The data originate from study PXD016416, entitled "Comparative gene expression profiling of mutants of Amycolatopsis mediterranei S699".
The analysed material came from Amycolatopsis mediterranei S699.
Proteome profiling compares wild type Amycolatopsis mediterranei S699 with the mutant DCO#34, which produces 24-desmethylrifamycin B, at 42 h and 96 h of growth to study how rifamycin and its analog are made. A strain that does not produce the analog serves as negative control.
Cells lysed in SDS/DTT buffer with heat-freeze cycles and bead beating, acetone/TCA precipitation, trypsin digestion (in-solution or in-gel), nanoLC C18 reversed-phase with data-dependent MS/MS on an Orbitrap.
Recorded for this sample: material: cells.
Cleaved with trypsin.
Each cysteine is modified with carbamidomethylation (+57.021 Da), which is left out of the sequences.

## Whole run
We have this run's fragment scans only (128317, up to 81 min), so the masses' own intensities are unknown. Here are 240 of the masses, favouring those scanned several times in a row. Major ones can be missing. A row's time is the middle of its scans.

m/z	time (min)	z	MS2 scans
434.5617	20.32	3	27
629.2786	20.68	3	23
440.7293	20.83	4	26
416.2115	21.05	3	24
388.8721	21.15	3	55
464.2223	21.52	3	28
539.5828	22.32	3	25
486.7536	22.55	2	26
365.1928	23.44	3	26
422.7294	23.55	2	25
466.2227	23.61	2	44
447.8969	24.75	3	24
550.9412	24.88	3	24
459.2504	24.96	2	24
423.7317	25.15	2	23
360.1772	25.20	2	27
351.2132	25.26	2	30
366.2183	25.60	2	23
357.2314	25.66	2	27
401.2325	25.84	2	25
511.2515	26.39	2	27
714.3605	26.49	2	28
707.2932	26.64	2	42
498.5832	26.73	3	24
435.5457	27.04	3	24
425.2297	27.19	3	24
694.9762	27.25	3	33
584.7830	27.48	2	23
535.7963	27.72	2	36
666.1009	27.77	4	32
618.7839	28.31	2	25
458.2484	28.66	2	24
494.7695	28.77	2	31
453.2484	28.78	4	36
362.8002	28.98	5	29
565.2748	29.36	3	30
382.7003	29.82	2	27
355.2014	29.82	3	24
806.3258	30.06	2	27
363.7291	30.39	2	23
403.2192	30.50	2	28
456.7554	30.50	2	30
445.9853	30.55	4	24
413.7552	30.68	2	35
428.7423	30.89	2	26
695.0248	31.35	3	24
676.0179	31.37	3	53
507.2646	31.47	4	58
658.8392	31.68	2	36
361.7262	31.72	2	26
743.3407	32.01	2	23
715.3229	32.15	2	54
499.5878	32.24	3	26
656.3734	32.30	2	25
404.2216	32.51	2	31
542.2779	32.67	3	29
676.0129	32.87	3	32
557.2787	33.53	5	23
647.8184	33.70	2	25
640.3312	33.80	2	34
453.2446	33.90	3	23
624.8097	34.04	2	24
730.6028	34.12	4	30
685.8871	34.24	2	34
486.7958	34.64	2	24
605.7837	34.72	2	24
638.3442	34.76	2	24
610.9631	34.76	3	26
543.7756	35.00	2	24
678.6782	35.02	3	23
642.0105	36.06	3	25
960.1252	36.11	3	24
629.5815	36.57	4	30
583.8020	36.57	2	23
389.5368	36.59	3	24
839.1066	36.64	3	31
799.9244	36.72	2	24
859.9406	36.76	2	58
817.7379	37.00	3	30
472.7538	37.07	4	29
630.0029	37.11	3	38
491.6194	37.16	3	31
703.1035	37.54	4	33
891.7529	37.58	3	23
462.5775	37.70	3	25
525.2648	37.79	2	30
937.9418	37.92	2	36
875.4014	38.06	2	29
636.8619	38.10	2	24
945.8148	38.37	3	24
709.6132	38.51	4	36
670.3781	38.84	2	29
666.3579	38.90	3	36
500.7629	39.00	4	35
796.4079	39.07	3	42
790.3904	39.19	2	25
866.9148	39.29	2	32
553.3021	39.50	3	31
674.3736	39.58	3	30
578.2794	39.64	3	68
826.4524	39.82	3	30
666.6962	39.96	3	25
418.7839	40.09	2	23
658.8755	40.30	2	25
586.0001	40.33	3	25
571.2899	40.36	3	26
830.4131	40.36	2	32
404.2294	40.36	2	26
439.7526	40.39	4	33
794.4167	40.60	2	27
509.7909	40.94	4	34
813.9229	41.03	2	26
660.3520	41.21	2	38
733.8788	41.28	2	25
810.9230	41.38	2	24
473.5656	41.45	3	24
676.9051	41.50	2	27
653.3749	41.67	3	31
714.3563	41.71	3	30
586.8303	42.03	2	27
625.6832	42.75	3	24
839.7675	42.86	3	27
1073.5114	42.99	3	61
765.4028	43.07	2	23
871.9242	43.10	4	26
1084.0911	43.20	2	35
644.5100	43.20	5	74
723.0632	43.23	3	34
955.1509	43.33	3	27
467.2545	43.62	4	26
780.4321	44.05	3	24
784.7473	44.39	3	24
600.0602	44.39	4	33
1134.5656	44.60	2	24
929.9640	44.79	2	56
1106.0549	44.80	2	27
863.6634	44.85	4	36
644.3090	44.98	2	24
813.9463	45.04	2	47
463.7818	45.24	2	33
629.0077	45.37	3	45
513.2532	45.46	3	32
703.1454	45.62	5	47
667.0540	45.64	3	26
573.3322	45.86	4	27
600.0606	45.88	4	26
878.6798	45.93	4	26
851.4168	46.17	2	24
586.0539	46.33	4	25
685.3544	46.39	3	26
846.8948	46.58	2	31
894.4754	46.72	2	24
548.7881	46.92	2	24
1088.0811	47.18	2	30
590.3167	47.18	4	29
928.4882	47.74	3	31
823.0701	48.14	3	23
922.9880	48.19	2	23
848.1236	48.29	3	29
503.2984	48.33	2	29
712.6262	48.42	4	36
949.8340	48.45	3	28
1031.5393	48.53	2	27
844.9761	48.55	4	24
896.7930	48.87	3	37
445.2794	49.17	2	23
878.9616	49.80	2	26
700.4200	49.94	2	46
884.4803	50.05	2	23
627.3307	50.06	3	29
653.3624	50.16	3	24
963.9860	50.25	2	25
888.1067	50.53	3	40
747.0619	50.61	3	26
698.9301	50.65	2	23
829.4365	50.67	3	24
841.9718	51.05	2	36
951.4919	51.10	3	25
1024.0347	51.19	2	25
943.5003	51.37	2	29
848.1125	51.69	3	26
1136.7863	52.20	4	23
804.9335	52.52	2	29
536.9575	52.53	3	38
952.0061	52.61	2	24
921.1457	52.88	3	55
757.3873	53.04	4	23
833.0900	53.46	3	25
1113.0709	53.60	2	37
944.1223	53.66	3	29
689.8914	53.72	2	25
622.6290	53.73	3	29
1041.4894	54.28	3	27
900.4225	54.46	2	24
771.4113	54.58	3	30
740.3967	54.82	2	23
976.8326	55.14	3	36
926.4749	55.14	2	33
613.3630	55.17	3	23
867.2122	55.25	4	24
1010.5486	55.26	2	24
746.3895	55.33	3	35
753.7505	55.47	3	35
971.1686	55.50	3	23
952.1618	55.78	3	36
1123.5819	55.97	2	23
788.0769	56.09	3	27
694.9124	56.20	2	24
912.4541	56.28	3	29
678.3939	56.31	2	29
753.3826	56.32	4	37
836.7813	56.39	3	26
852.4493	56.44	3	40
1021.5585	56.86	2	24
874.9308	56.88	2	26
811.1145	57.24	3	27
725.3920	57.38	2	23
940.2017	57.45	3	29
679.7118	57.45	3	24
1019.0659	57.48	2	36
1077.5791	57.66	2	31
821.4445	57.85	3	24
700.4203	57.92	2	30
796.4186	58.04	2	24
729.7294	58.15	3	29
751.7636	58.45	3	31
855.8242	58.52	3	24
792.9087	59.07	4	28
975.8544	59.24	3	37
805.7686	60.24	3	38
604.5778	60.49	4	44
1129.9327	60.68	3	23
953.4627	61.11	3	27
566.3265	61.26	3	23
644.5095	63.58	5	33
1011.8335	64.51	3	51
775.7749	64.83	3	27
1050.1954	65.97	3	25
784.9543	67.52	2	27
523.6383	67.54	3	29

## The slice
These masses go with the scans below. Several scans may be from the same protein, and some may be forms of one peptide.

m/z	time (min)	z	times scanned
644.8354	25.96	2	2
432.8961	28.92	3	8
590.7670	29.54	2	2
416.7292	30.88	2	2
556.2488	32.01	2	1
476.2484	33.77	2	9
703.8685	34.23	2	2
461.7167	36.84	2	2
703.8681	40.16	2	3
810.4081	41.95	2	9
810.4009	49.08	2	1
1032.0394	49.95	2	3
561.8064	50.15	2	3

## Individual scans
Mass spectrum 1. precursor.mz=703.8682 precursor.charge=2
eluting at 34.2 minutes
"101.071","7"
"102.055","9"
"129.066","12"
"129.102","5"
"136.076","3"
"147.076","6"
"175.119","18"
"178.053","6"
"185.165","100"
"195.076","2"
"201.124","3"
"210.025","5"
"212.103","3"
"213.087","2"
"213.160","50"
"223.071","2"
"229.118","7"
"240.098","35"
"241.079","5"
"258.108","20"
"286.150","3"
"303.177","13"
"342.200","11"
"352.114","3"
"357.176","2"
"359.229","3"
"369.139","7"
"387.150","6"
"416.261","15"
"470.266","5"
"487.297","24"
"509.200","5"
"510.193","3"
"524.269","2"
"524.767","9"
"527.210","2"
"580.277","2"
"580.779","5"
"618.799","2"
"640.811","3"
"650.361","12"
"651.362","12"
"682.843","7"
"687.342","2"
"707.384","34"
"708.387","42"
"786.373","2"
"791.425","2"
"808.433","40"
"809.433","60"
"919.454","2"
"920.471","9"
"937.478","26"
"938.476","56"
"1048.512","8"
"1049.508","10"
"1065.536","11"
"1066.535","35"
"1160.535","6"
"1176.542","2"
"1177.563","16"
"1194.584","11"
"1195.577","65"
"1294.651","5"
Ion assignments: y1+ +R = 175.119, y2+ +Q = 303.177, y3+ +L = 416.261, y4+ +A = 487.297, y5+ +Y = 650.361, y6+ +G = 707.384, y7+ +T = 808.433, y8+ +E = 937.478, y9+ +Q = 1065.536, y10+ +E = 1194.584, b2+ +LV = 213.160, b3+ +E = 342.200, b4+ +Q = 470.266, y2-NH3+ = 286.150, y8-H2O+ = 919.454, y9-NH3+ = 1048.512, y9-H2O++ = 524.269, y10-NH3+ = 1177.563, a2+ = 185.165, internal VE-CO = 201.124, internal VE = 229.118, internal EQ-H2O = 240.098, internal EQ = 258.108, internal VEQ = 357.176, internal EQE-H2O = 369.139, internal EQE = 387.150, imm Q = 101.071, imm E = 102.055, imm Y = 136.076, y9-NH3+ iso1 = 1049.508
Candidates:
- LVEQETGYALQR, 99%

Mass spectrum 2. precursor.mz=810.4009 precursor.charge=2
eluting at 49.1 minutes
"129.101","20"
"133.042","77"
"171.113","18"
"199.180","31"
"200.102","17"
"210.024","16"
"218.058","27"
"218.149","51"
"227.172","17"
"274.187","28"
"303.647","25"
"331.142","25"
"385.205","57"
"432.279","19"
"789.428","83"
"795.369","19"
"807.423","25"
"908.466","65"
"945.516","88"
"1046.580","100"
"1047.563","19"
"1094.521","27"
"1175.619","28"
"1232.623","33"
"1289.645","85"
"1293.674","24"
Ion assignments: y2+ +AK = 218.149, y4+ +TL = 432.279, y7+ +DLE = 789.428, y9+ +GV = 945.516, y10+ +T = 1046.580, y11+ +E = 1175.619, y12+ +G = 1232.623, y13+ +G = 1289.645, b2+ +IG = 171.113, b3+ +C = 331.142, y1-H2O+ = 129.101, internal GC = 218.058, internal GVDL = 385.205, imm C(cam) = 133.042
Candidates:
- IGCGGETGVDLETLAK, 99%

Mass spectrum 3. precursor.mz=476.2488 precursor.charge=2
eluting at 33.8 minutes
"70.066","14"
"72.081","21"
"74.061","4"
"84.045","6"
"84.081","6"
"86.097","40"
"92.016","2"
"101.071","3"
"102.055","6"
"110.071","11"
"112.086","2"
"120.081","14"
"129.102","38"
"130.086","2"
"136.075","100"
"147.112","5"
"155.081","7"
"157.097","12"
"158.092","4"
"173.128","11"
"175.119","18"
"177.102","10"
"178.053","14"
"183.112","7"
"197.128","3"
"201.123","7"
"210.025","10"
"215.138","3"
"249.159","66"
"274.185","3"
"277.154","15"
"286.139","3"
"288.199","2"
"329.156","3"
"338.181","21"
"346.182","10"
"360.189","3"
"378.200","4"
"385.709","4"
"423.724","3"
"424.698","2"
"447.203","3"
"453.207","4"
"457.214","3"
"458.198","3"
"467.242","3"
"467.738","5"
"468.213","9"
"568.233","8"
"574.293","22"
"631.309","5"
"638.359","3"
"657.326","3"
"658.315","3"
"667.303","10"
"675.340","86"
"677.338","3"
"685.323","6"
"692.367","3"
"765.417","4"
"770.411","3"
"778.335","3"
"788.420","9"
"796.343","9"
Ion assignments: y1+ +R = 175.119, y3+ +NG = 346.182, y5+ +VE = 574.293, y6+ +T = 675.340, y7+ +L = 788.420, b2+ +YL = 277.154, b3+ +T = 378.200, y1-NH3+ = 158.092, y3-NH3+ = 329.156, y4-H2O+ = 457.214, y4-NH3+ = 458.198, y6-H2O+ = 657.326, y6-NH3+ = 658.315, y7-H2O+ = 770.411, y7-H2O++ = 385.709, b3-H2O+ = 360.189, a2+ = 249.159, prec-H2O++ = 467.242, prec-NH3++ = 467.738, internal TV-CO = 173.128, internal TV-H2O = 183.112, internal LT-H2O = 197.128, internal TV = 201.123, internal LT = 215.138, imm V = 72.081, imm T = 74.061, imm E-H2O = 84.045, imm L/I = 86.097, imm E = 102.055, imm R-NH3 = 112.086, imm Y = 136.075
Candidates:
- YLTVENGR, 99%

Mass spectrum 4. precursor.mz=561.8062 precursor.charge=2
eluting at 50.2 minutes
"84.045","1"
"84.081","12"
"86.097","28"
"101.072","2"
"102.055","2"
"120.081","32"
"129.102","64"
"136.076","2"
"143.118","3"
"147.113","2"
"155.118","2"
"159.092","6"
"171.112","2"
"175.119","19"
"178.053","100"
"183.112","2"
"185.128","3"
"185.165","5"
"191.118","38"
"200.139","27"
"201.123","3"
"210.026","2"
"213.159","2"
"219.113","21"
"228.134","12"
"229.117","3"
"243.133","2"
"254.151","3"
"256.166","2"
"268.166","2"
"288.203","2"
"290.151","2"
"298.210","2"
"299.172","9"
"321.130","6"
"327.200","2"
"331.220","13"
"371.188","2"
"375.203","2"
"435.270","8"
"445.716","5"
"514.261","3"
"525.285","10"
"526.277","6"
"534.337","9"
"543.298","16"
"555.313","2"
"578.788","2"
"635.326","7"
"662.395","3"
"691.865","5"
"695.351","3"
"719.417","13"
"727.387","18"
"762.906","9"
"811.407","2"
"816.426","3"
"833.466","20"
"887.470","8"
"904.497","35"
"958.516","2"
Ion assignments: y1+ +R = 175.119, y2+ +L = 288.203, y3+ +F = 435.270, y4+ +V = 534.337, y5+ +Q = 662.395, y6+ +G = 719.417, y7+ +N = 833.466, y8+ +A = 904.497, b2+ +AF = 219.113, b3+ +A = 290.151, y7-NH3+ = 816.426, y8-NH3+ = 887.470, a2+ = 191.118, internal QVF = 375.203, imm Q-NH3 = 84.045, imm L/I = 86.097, imm Q = 101.072, imm F = 120.081
Candidates:
- AFANGQVFLR, 99%

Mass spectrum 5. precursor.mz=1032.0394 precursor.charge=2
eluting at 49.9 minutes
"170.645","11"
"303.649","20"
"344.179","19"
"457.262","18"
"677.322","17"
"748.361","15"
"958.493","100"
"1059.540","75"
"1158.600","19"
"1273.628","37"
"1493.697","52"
Ion assignments: y7+ = 677.322, y8+ +A = 748.361, y10+ +PL = 958.493, y11+ +T = 1059.540, y12+ +V = 1158.600, y13+ +D = 1273.628, y15+ +GY = 1493.697, b4+ = 457.262, internal LTE = 344.179
Candidates:
- LLTELGYDVTPLAGSTAEGR, 90%

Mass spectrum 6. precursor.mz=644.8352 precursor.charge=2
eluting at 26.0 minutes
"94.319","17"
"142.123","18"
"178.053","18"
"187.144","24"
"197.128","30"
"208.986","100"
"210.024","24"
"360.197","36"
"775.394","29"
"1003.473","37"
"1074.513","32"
Ion assignments: y4+ = 360.197, y8+ = 775.394, y10+ +NN = 1003.473, y11+ +A = 1074.513, b2-H2O+ = 197.128, a2+ = 187.144
Candidates:
- ITANNTNSIGGAR, 90%

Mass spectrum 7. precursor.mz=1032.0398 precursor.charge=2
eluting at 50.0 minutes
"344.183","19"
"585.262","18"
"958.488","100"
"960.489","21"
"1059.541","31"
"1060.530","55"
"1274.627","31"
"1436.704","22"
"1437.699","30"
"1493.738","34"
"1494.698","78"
Ion assignments: y10+ = 958.488, y11+ +T = 1059.541, y14+ +YDV = 1436.704, y15+ +G = 1493.738, internal LTE = 344.183, y14+ iso1 = 1437.699
Candidates:
- LLTELGYDVTPLAGSTAEGR, 60%
- another sequence or form, 40%

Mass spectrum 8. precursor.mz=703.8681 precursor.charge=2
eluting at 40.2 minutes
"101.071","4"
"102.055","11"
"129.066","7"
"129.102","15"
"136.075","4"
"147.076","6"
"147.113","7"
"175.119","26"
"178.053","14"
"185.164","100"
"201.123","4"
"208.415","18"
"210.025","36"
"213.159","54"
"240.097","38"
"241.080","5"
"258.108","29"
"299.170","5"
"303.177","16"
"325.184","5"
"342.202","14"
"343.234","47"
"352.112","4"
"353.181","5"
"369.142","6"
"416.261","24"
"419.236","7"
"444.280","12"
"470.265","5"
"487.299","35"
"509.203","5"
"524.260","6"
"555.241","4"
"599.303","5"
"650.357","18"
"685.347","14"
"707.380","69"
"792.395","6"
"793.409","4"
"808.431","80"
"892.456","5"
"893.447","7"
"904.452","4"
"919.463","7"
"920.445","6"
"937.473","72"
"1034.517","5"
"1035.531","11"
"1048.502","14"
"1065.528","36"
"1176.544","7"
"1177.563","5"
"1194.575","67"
Same precursor as scan 1, but 6 min later. Shared peaks include scan 1's y3+, y4+, y5+, y6+, y7+, y8+, y9+ and y10+.
Ion assignments: y1+ +R = 175.119, y2+ +Q = 303.177, y3+ +L = 416.261, y4+ +A = 487.299, y5+ +Y = 650.357, y6+ +G = 707.380, y7+ +T = 808.431, y8+ +E = 937.473, y9+ +Q = 1065.528, y10+ +E = 1194.575, b2+ +LV = 213.159, b3+ +E = 342.202, b4+ +Q = 470.265, b5+ +E = 599.303, y8-H2O+ = 919.463, y9-NH3+ = 1048.502, y9-H2O++ = 524.260, a2+ = 185.164, internal EQ-H2O = 240.097, internal EQ = 258.108, imm Q = 101.071, imm E = 102.055, imm Y = 136.075
Candidates:
- LVEQETGYALQR, 99%

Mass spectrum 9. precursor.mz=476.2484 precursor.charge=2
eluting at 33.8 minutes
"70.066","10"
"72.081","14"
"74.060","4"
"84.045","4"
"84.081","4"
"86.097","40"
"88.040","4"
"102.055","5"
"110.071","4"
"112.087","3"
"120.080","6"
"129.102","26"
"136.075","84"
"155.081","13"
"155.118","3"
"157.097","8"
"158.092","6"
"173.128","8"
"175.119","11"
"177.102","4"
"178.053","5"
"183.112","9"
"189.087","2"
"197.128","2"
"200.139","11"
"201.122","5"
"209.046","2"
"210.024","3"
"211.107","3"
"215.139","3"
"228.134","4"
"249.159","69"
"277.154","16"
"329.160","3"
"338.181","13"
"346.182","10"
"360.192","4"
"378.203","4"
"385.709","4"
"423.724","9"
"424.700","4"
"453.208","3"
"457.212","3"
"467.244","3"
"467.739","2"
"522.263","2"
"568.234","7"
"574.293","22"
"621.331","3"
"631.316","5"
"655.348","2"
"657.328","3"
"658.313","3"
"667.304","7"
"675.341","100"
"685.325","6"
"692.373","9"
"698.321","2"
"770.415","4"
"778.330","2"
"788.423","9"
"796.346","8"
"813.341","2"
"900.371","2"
The same precursor as scan 3 and at about the same time. Shared peaks include that scan's b2+, b3+, y1+, y3+, y5+, y6+ and y7+.
Ion assignments: y1+ +R = 175.119, y3+ +NG = 346.182, y5+ +VE = 574.293, y6+ +T = 675.341, y7+ +L = 788.423, b2+ +YL = 277.154, b3+ +T = 378.203, y1-NH3+ = 158.092, y3-NH3+ = 329.160, y4-H2O+ = 457.212, y6-H2O+ = 657.328, y6-NH3+ = 658.313, y7-H2O+ = 770.415, y7-H2O++ = 385.709, b3-H2O+ = 360.192, a2+ = 249.159, prec-H2O++ = 467.244, internal TV-CO = 173.128, internal TV-H2O = 183.112, internal LT-H2O = 197.128, internal TV = 201.122, internal LT = 215.139, imm V = 72.081, imm T = 74.060, imm E-H2O = 84.045, imm L/I = 86.097, imm E = 102.055, imm R-NH3 = 112.087, imm Y = 136.075
Candidates:
- YLTVENGR, 99%

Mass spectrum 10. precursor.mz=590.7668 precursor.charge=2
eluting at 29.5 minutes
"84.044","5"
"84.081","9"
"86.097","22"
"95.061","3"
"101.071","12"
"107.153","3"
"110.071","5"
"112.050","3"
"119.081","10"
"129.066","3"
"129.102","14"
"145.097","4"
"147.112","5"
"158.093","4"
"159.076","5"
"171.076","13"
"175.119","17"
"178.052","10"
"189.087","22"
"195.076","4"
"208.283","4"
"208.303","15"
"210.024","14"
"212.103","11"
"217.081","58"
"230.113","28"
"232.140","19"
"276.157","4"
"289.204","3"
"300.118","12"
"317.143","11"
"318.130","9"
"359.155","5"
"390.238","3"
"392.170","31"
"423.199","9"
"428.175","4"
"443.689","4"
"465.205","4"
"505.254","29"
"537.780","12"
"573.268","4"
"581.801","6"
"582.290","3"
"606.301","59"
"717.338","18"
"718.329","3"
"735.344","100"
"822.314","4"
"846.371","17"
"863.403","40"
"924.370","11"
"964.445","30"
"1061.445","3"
Ion assignments: y1+ +R = 175.119, y2+ +G = 232.140, y3+ +C = 392.170, y4+ +L = 505.254, y5+ +T = 606.301, y6+ +E = 735.344, y7+ +Q = 863.403, y8+ +T = 964.445, b2+ +TD = 217.081, b3+ +T = 318.130, y1-NH3+ = 158.093, y6-H2O+ = 717.338, y7-NH3+ = 846.371, y7-H2O++ = 423.199, b3-H2O+ = 300.118, b4-H2O+ = 428.175, a2+ = 189.087, internal TQ-H2O = 212.103, internal TQ = 230.113, internal TQE = 359.155, imm E-H2O = 84.044, imm L/I = 86.097, imm Q = 101.071
Candidates:
- TDTQETLCGR, 99%

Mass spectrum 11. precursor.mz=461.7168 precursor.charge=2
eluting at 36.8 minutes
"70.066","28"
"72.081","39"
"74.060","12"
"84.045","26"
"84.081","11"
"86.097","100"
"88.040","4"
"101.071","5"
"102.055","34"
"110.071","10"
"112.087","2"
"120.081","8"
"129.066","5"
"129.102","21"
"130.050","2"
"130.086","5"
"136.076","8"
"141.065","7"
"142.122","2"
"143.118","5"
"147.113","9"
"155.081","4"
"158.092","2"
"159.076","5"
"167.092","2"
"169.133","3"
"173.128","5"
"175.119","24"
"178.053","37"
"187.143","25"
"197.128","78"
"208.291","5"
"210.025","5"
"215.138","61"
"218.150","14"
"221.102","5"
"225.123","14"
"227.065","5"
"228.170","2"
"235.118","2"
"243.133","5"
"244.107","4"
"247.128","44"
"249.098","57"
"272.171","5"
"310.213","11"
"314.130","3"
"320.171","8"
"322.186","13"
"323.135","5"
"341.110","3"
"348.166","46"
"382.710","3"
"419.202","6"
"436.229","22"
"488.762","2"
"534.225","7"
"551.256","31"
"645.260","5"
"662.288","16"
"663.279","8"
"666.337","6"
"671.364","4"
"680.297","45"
Ion assignments: y1+ +R = 175.119, y2+ +F = 322.186, y3+ +N = 436.229, y4+ +D = 551.256, y5+ +E = 680.297, b2+ +EL = 243.133, y1-NH3+ = 158.092, y3-NH3+ = 419.202, y4-NH3+ = 534.225, y5-H2O+ = 662.288, b2-H2O+ = 225.123, a1+ = 102.055, a2+ = 215.138, imm E-H2O = 84.045, imm L/I = 86.097, imm D = 88.040, imm R-NH3 = 112.087, imm F = 120.081
Candidates:
- ELEDNFR, 99%

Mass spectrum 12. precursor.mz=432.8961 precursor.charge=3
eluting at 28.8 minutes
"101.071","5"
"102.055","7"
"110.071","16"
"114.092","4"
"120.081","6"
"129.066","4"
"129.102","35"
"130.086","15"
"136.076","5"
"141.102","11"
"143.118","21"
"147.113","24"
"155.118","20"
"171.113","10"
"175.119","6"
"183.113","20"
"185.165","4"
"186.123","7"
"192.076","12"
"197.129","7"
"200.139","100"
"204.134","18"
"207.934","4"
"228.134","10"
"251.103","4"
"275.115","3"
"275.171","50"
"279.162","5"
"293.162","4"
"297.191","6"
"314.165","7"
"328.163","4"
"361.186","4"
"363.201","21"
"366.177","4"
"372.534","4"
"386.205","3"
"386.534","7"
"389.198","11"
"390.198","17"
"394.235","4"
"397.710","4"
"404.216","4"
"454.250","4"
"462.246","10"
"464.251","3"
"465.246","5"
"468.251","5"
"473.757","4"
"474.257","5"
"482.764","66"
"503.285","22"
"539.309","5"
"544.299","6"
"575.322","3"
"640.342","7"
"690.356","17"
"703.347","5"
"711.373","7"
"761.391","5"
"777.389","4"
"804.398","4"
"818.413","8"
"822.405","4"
Ion assignments: no ion series assigned
Candidates: unidentified

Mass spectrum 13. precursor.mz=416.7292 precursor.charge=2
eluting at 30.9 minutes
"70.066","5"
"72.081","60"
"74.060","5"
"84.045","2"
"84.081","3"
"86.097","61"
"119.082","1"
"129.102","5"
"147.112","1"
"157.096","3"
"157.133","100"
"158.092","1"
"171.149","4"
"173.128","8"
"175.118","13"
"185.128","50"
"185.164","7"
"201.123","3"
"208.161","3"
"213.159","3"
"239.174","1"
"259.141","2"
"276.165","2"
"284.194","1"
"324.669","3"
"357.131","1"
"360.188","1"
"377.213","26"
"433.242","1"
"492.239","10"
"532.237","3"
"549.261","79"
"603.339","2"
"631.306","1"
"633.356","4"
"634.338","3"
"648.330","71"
Ion assignments: y1+ +R = 175.118, y2+ +T = 276.165, y3+ +T = 377.213, y4+ +D = 492.239, y5+ +G = 549.261, y6+ +V = 648.330, y6++ = 324.669, b2+ +AL = 185.128, b3+ +V = 284.194, y1-NH3+ = 158.092, y2-NH3+ = 259.141, y3-NH3+ = 360.188, y5-NH3+ = 532.237, y6-NH3+ = 631.306, a2+ = 157.133, internal VG-CO = 129.102, internal VG = 157.096, internal LV-CO = 185.164, internal LV = 213.159, imm V = 72.081, imm T = 74.060, imm L/I = 86.097
Candidates:
- ALVGDTTR, 99%

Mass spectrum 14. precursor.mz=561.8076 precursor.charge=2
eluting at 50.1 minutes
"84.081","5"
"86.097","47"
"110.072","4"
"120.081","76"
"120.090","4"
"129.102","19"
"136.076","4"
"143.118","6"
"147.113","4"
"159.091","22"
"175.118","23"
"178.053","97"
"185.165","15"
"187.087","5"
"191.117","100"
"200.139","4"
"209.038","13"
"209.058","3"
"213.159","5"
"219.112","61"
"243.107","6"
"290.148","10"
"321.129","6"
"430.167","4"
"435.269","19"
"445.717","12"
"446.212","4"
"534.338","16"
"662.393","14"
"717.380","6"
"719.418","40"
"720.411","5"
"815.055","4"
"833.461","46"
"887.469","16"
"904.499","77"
Same precursor as scan 4 and at about the same time. Shared peaks include that scan's b3+, y1+, y3+, y4+, y5+, y6+, y7+ and y8+.
Ion assignments: y1+ +R = 175.118, y3+ +FL = 435.269, y4+ +V = 534.338, y5+ +Q = 662.393, y6+ +G = 719.418, y7+ +N = 833.461, y8+ +A = 904.499, b2+ +AF = 219.112, b3+ +A = 290.148, y8-NH3+ = 887.469, a2+ = 191.117, internal ANG = 243.107, imm L/I = 86.097, imm F = 120.081
Candidates:
- AFANGQVFLR, 99%

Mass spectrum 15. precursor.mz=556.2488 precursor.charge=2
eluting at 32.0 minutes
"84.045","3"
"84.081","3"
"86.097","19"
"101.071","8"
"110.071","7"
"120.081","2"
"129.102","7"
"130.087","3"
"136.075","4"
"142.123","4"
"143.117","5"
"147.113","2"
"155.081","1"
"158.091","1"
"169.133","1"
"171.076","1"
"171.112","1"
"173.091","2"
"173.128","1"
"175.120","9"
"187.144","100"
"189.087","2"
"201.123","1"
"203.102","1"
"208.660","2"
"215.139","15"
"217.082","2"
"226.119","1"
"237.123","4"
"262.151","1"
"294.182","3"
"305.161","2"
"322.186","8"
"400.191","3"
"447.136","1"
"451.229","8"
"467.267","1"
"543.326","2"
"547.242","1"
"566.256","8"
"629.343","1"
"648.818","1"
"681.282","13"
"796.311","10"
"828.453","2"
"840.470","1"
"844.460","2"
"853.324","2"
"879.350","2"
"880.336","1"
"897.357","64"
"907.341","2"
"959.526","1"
Ion assignments: y1+ +R = 175.120, y2+ +F = 322.186, y3+ +E = 451.229, y4+ +D = 566.256, y5+ +D = 681.282, y6+ +D = 796.311, y7+ +T = 897.357, b2+ +TI = 215.139, y1-NH3+ = 158.091, y2-NH3+ = 305.161, y7-H2O+ = 879.350, y7-NH3+ = 880.336, a2+ = 187.144, prec-H2O++ = 547.242, internal TD-CO = 189.087, internal TD = 217.082, internal TDDD = 447.136, imm E-H2O = 84.045, imm L/I = 86.097, imm F = 120.081
Candidates:
- TITDDDEFR, 99%

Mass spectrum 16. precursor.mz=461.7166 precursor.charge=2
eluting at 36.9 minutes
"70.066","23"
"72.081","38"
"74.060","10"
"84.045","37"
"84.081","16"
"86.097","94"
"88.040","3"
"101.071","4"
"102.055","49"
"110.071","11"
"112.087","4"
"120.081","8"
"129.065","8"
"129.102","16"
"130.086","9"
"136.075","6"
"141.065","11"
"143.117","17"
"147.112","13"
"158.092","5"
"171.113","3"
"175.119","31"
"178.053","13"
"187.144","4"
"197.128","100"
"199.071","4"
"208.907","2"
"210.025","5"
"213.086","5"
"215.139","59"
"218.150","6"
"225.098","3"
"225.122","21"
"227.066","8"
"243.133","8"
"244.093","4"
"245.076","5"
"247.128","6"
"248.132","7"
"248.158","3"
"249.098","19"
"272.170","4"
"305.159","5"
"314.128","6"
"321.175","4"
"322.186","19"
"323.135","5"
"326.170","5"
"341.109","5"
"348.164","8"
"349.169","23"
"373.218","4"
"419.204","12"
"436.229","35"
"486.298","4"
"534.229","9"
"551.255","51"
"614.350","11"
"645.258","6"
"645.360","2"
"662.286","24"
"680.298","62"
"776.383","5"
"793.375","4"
Same precursor as scan 11 and at about the same time. Shared peaks include that scan's b2+, y1+, y2+, y3+, y4+ and y5+.
Ion assignments: y1+ +R = 175.119, y2+ +F = 322.186, y3+ +N = 436.229, y4+ +D = 551.255, y5+ +E = 680.298, y6+ +L = 793.375, b2+ +EL = 243.133, y1-NH3+ = 158.092, y2-NH3+ = 305.159, y3-NH3+ = 419.204, y4-NH3+ = 534.229, y5-H2O+ = 662.286, b2-H2O+ = 225.122, a1+ = 102.055, a2+ = 215.139, internal ED-H2O = 227.066, internal ED = 245.076, imm E-H2O = 84.045, imm L/I = 86.097, imm D = 88.040, imm R-NH3 = 112.087, imm F = 120.081
Candidates:
- ELEDNFR, 99%

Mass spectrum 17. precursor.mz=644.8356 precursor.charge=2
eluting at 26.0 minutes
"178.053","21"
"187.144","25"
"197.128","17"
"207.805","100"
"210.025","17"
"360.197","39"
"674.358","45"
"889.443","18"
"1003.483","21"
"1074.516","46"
Same precursor as scan 6 and at about the same time. Shared peaks include that scan's y4+, y10+ and y11+.
Ion assignments: y4+ = 360.197, y7+ +NSI = 674.358, y9+ +NT = 889.443, y10+ +N = 1003.483, y11+ +A = 1074.516, b2-H2O+ = 197.128, a2+ = 187.144
Candidates:
- ITANNTNSIGGAR, 90%

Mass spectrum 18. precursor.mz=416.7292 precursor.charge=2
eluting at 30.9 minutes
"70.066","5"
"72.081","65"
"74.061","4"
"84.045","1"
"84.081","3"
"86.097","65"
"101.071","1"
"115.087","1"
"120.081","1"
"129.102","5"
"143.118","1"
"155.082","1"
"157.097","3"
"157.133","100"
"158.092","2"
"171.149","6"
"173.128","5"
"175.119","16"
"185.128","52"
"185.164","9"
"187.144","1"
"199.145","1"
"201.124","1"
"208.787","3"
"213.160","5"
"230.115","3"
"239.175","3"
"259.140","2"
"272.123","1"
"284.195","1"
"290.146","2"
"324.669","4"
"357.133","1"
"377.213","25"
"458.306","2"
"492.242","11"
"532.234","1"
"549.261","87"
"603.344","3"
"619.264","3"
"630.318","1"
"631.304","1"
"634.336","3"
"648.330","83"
Same precursor as scan 13 and at about the same time. The peaks in common include scan 13's b2+, b3+, y1+, y3+, y4+, y5+, y6+ and y6++.
Ion assignments: y1+ +R = 175.119, y3+ +TT = 377.213, y4+ +D = 492.242, y5+ +G = 549.261, y6+ +V = 648.330, y6++ = 324.669, b2+ +AL = 185.128, b3+ +V = 284.195, y1-NH3+ = 158.092, y2-NH3+ = 259.140, y5-NH3+ = 532.234, y6-H2O+ = 630.318, y6-NH3+ = 631.304, a2+ = 157.133, internal VG-CO = 129.102, internal VG = 157.097, internal LV-CO = 185.164, internal LV = 213.160, internal VGD = 272.123, imm V = 72.081, imm T = 74.061, imm L/I = 86.097
Candidates:
- ALVGDTTR, 99%

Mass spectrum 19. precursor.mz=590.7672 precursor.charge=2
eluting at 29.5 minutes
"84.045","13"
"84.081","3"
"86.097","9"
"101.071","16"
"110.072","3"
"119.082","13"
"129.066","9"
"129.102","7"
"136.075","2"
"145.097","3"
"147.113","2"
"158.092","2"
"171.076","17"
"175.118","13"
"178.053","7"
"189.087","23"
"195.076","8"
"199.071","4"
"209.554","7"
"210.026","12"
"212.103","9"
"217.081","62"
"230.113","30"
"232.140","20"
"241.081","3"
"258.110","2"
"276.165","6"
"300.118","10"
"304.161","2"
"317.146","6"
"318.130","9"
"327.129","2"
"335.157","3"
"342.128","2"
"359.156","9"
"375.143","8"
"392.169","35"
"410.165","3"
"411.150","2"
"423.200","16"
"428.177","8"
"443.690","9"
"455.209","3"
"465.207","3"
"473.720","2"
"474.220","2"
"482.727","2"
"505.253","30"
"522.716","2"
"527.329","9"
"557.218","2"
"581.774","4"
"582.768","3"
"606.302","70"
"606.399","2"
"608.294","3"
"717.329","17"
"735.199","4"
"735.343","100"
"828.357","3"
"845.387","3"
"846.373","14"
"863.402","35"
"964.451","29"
Same precursor as scan 10 and at about the same time. The peaks in common include that scan's y1+, y2+, y3+, y4+, y5+, y6+, y7+ and y8+.
Ion assignments: y1+ +R = 175.118, y2+ +G = 232.140, y3+ +C = 392.169, y4+ +L = 505.253, y5+ +T = 606.302, y6+ +E = 735.343, y7+ +Q = 863.402, y8+ +T = 964.451, y8++ = 482.727, b2+ +TD = 217.081, b3+ +T = 318.130, y1-NH3+ = 158.092, y3-NH3+ = 375.143, y6-H2O+ = 717.329, y7-H2O+ = 845.387, y7-NH3+ = 846.373, y7-H2O++ = 423.200, y8-H2O++ = 473.720, y8-NH3++ = 474.220, b2-H2O+ = 199.071, b3-H2O+ = 300.118, b4-H2O+ = 428.177, b5-H2O+ = 557.218, a2+ = 189.087, internal TQ-H2O = 212.103, internal TQ = 230.113, internal QE = 258.110, internal TQE = 359.156, imm E-H2O = 84.045, imm L/I = 86.097, imm Q = 101.071
Candidates:
- TDTQETLCGR, 99%

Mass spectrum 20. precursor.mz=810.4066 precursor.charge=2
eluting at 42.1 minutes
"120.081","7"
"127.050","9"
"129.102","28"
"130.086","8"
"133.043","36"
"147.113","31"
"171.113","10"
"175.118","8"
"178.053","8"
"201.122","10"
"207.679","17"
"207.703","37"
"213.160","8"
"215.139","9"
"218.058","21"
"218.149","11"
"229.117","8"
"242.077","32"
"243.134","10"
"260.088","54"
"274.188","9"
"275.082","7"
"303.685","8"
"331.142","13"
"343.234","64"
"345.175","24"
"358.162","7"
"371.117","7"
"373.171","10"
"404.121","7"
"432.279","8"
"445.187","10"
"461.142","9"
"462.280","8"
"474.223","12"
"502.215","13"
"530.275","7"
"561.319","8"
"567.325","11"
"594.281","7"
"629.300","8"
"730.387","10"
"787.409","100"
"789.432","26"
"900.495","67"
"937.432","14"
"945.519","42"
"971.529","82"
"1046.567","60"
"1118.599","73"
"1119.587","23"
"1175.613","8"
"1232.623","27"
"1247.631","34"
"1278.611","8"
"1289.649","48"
The same precursor as scan 2, but 7 min earlier. Shared peaks include that scan's y2+, y4+, y7+, y9+, y10+, y11+, y12+ and y13+.
Ion assignments: y1+ +K = 147.113, y2+ +A = 218.149, y4+ +TL = 432.279, y5+ +E = 561.319, y7+ +DL = 789.432, y9+ +GV = 945.519, y10+ +T = 1046.567, y11+ +E = 1175.613, y12+ +G = 1232.623, y13+ +G = 1289.649, b2+ +IG = 171.113, b3+ +C = 331.142, b5+ +GG = 445.187, y1-H2O+ = 129.102, y1-NH3+ = 130.086, y2-NH3+ = 201.122, internal GCG = 275.082, internal DLE = 358.162, internal CGGE = 404.121, imm C(cam) = 133.043
Candidates:
- IGCGGETGVDLETLAK, 90%
Probably co-isolated: GSDLEFALGYSHPVK (2+), giving b3+ = 260.088, y3+ = 343.234, b4+ = 373.171, b5+ = 502.215, y5+ = 567.325, y6+ = 730.387, y7+ = 787.409, y8+ = 900.495, y9+ = 971.529, y10+ = 1118.599, y11+ = 1247.631

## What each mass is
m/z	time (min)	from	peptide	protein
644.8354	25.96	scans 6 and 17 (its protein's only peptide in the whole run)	ITANNTNSIGGAR	Branched-chain amino acid ABC transporter permease (A0A9R0UBI4) (rests on one peptide)
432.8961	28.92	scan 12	unlabelled	-
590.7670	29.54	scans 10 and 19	TDTQETLCGR	rifF
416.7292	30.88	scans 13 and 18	ALVGDTTR	rifF
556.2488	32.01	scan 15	TITDDDEFR	rifF
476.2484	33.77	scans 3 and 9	YLTVENGR	rifF
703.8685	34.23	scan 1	LVEQETGYALQR	rifF
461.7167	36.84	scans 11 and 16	ELEDNFR	rifF
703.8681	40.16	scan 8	LVEQETGYALQR	rifF
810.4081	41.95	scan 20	IGCGGETGVDLETLAK	rifF
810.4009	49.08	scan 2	IGCGGETGVDLETLAK	rifF
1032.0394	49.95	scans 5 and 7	LLTELGYDVTPLAGSTAEGR	rifF
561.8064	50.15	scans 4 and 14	AFANGQVFLR	rifF

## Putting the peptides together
- Scans 1, 2, 3, 4, 5, 8, 9, 10, 11, 13, 14, 15, 16, 18, 19 and 20: 9 peptides of Proansamycin X synthase (rifF, O52547). These scans cover residues 13-28, 83-102, 154-165, 190-224, 228-235 and 240-248 of its 260 residues. Scan 7 may belong here too.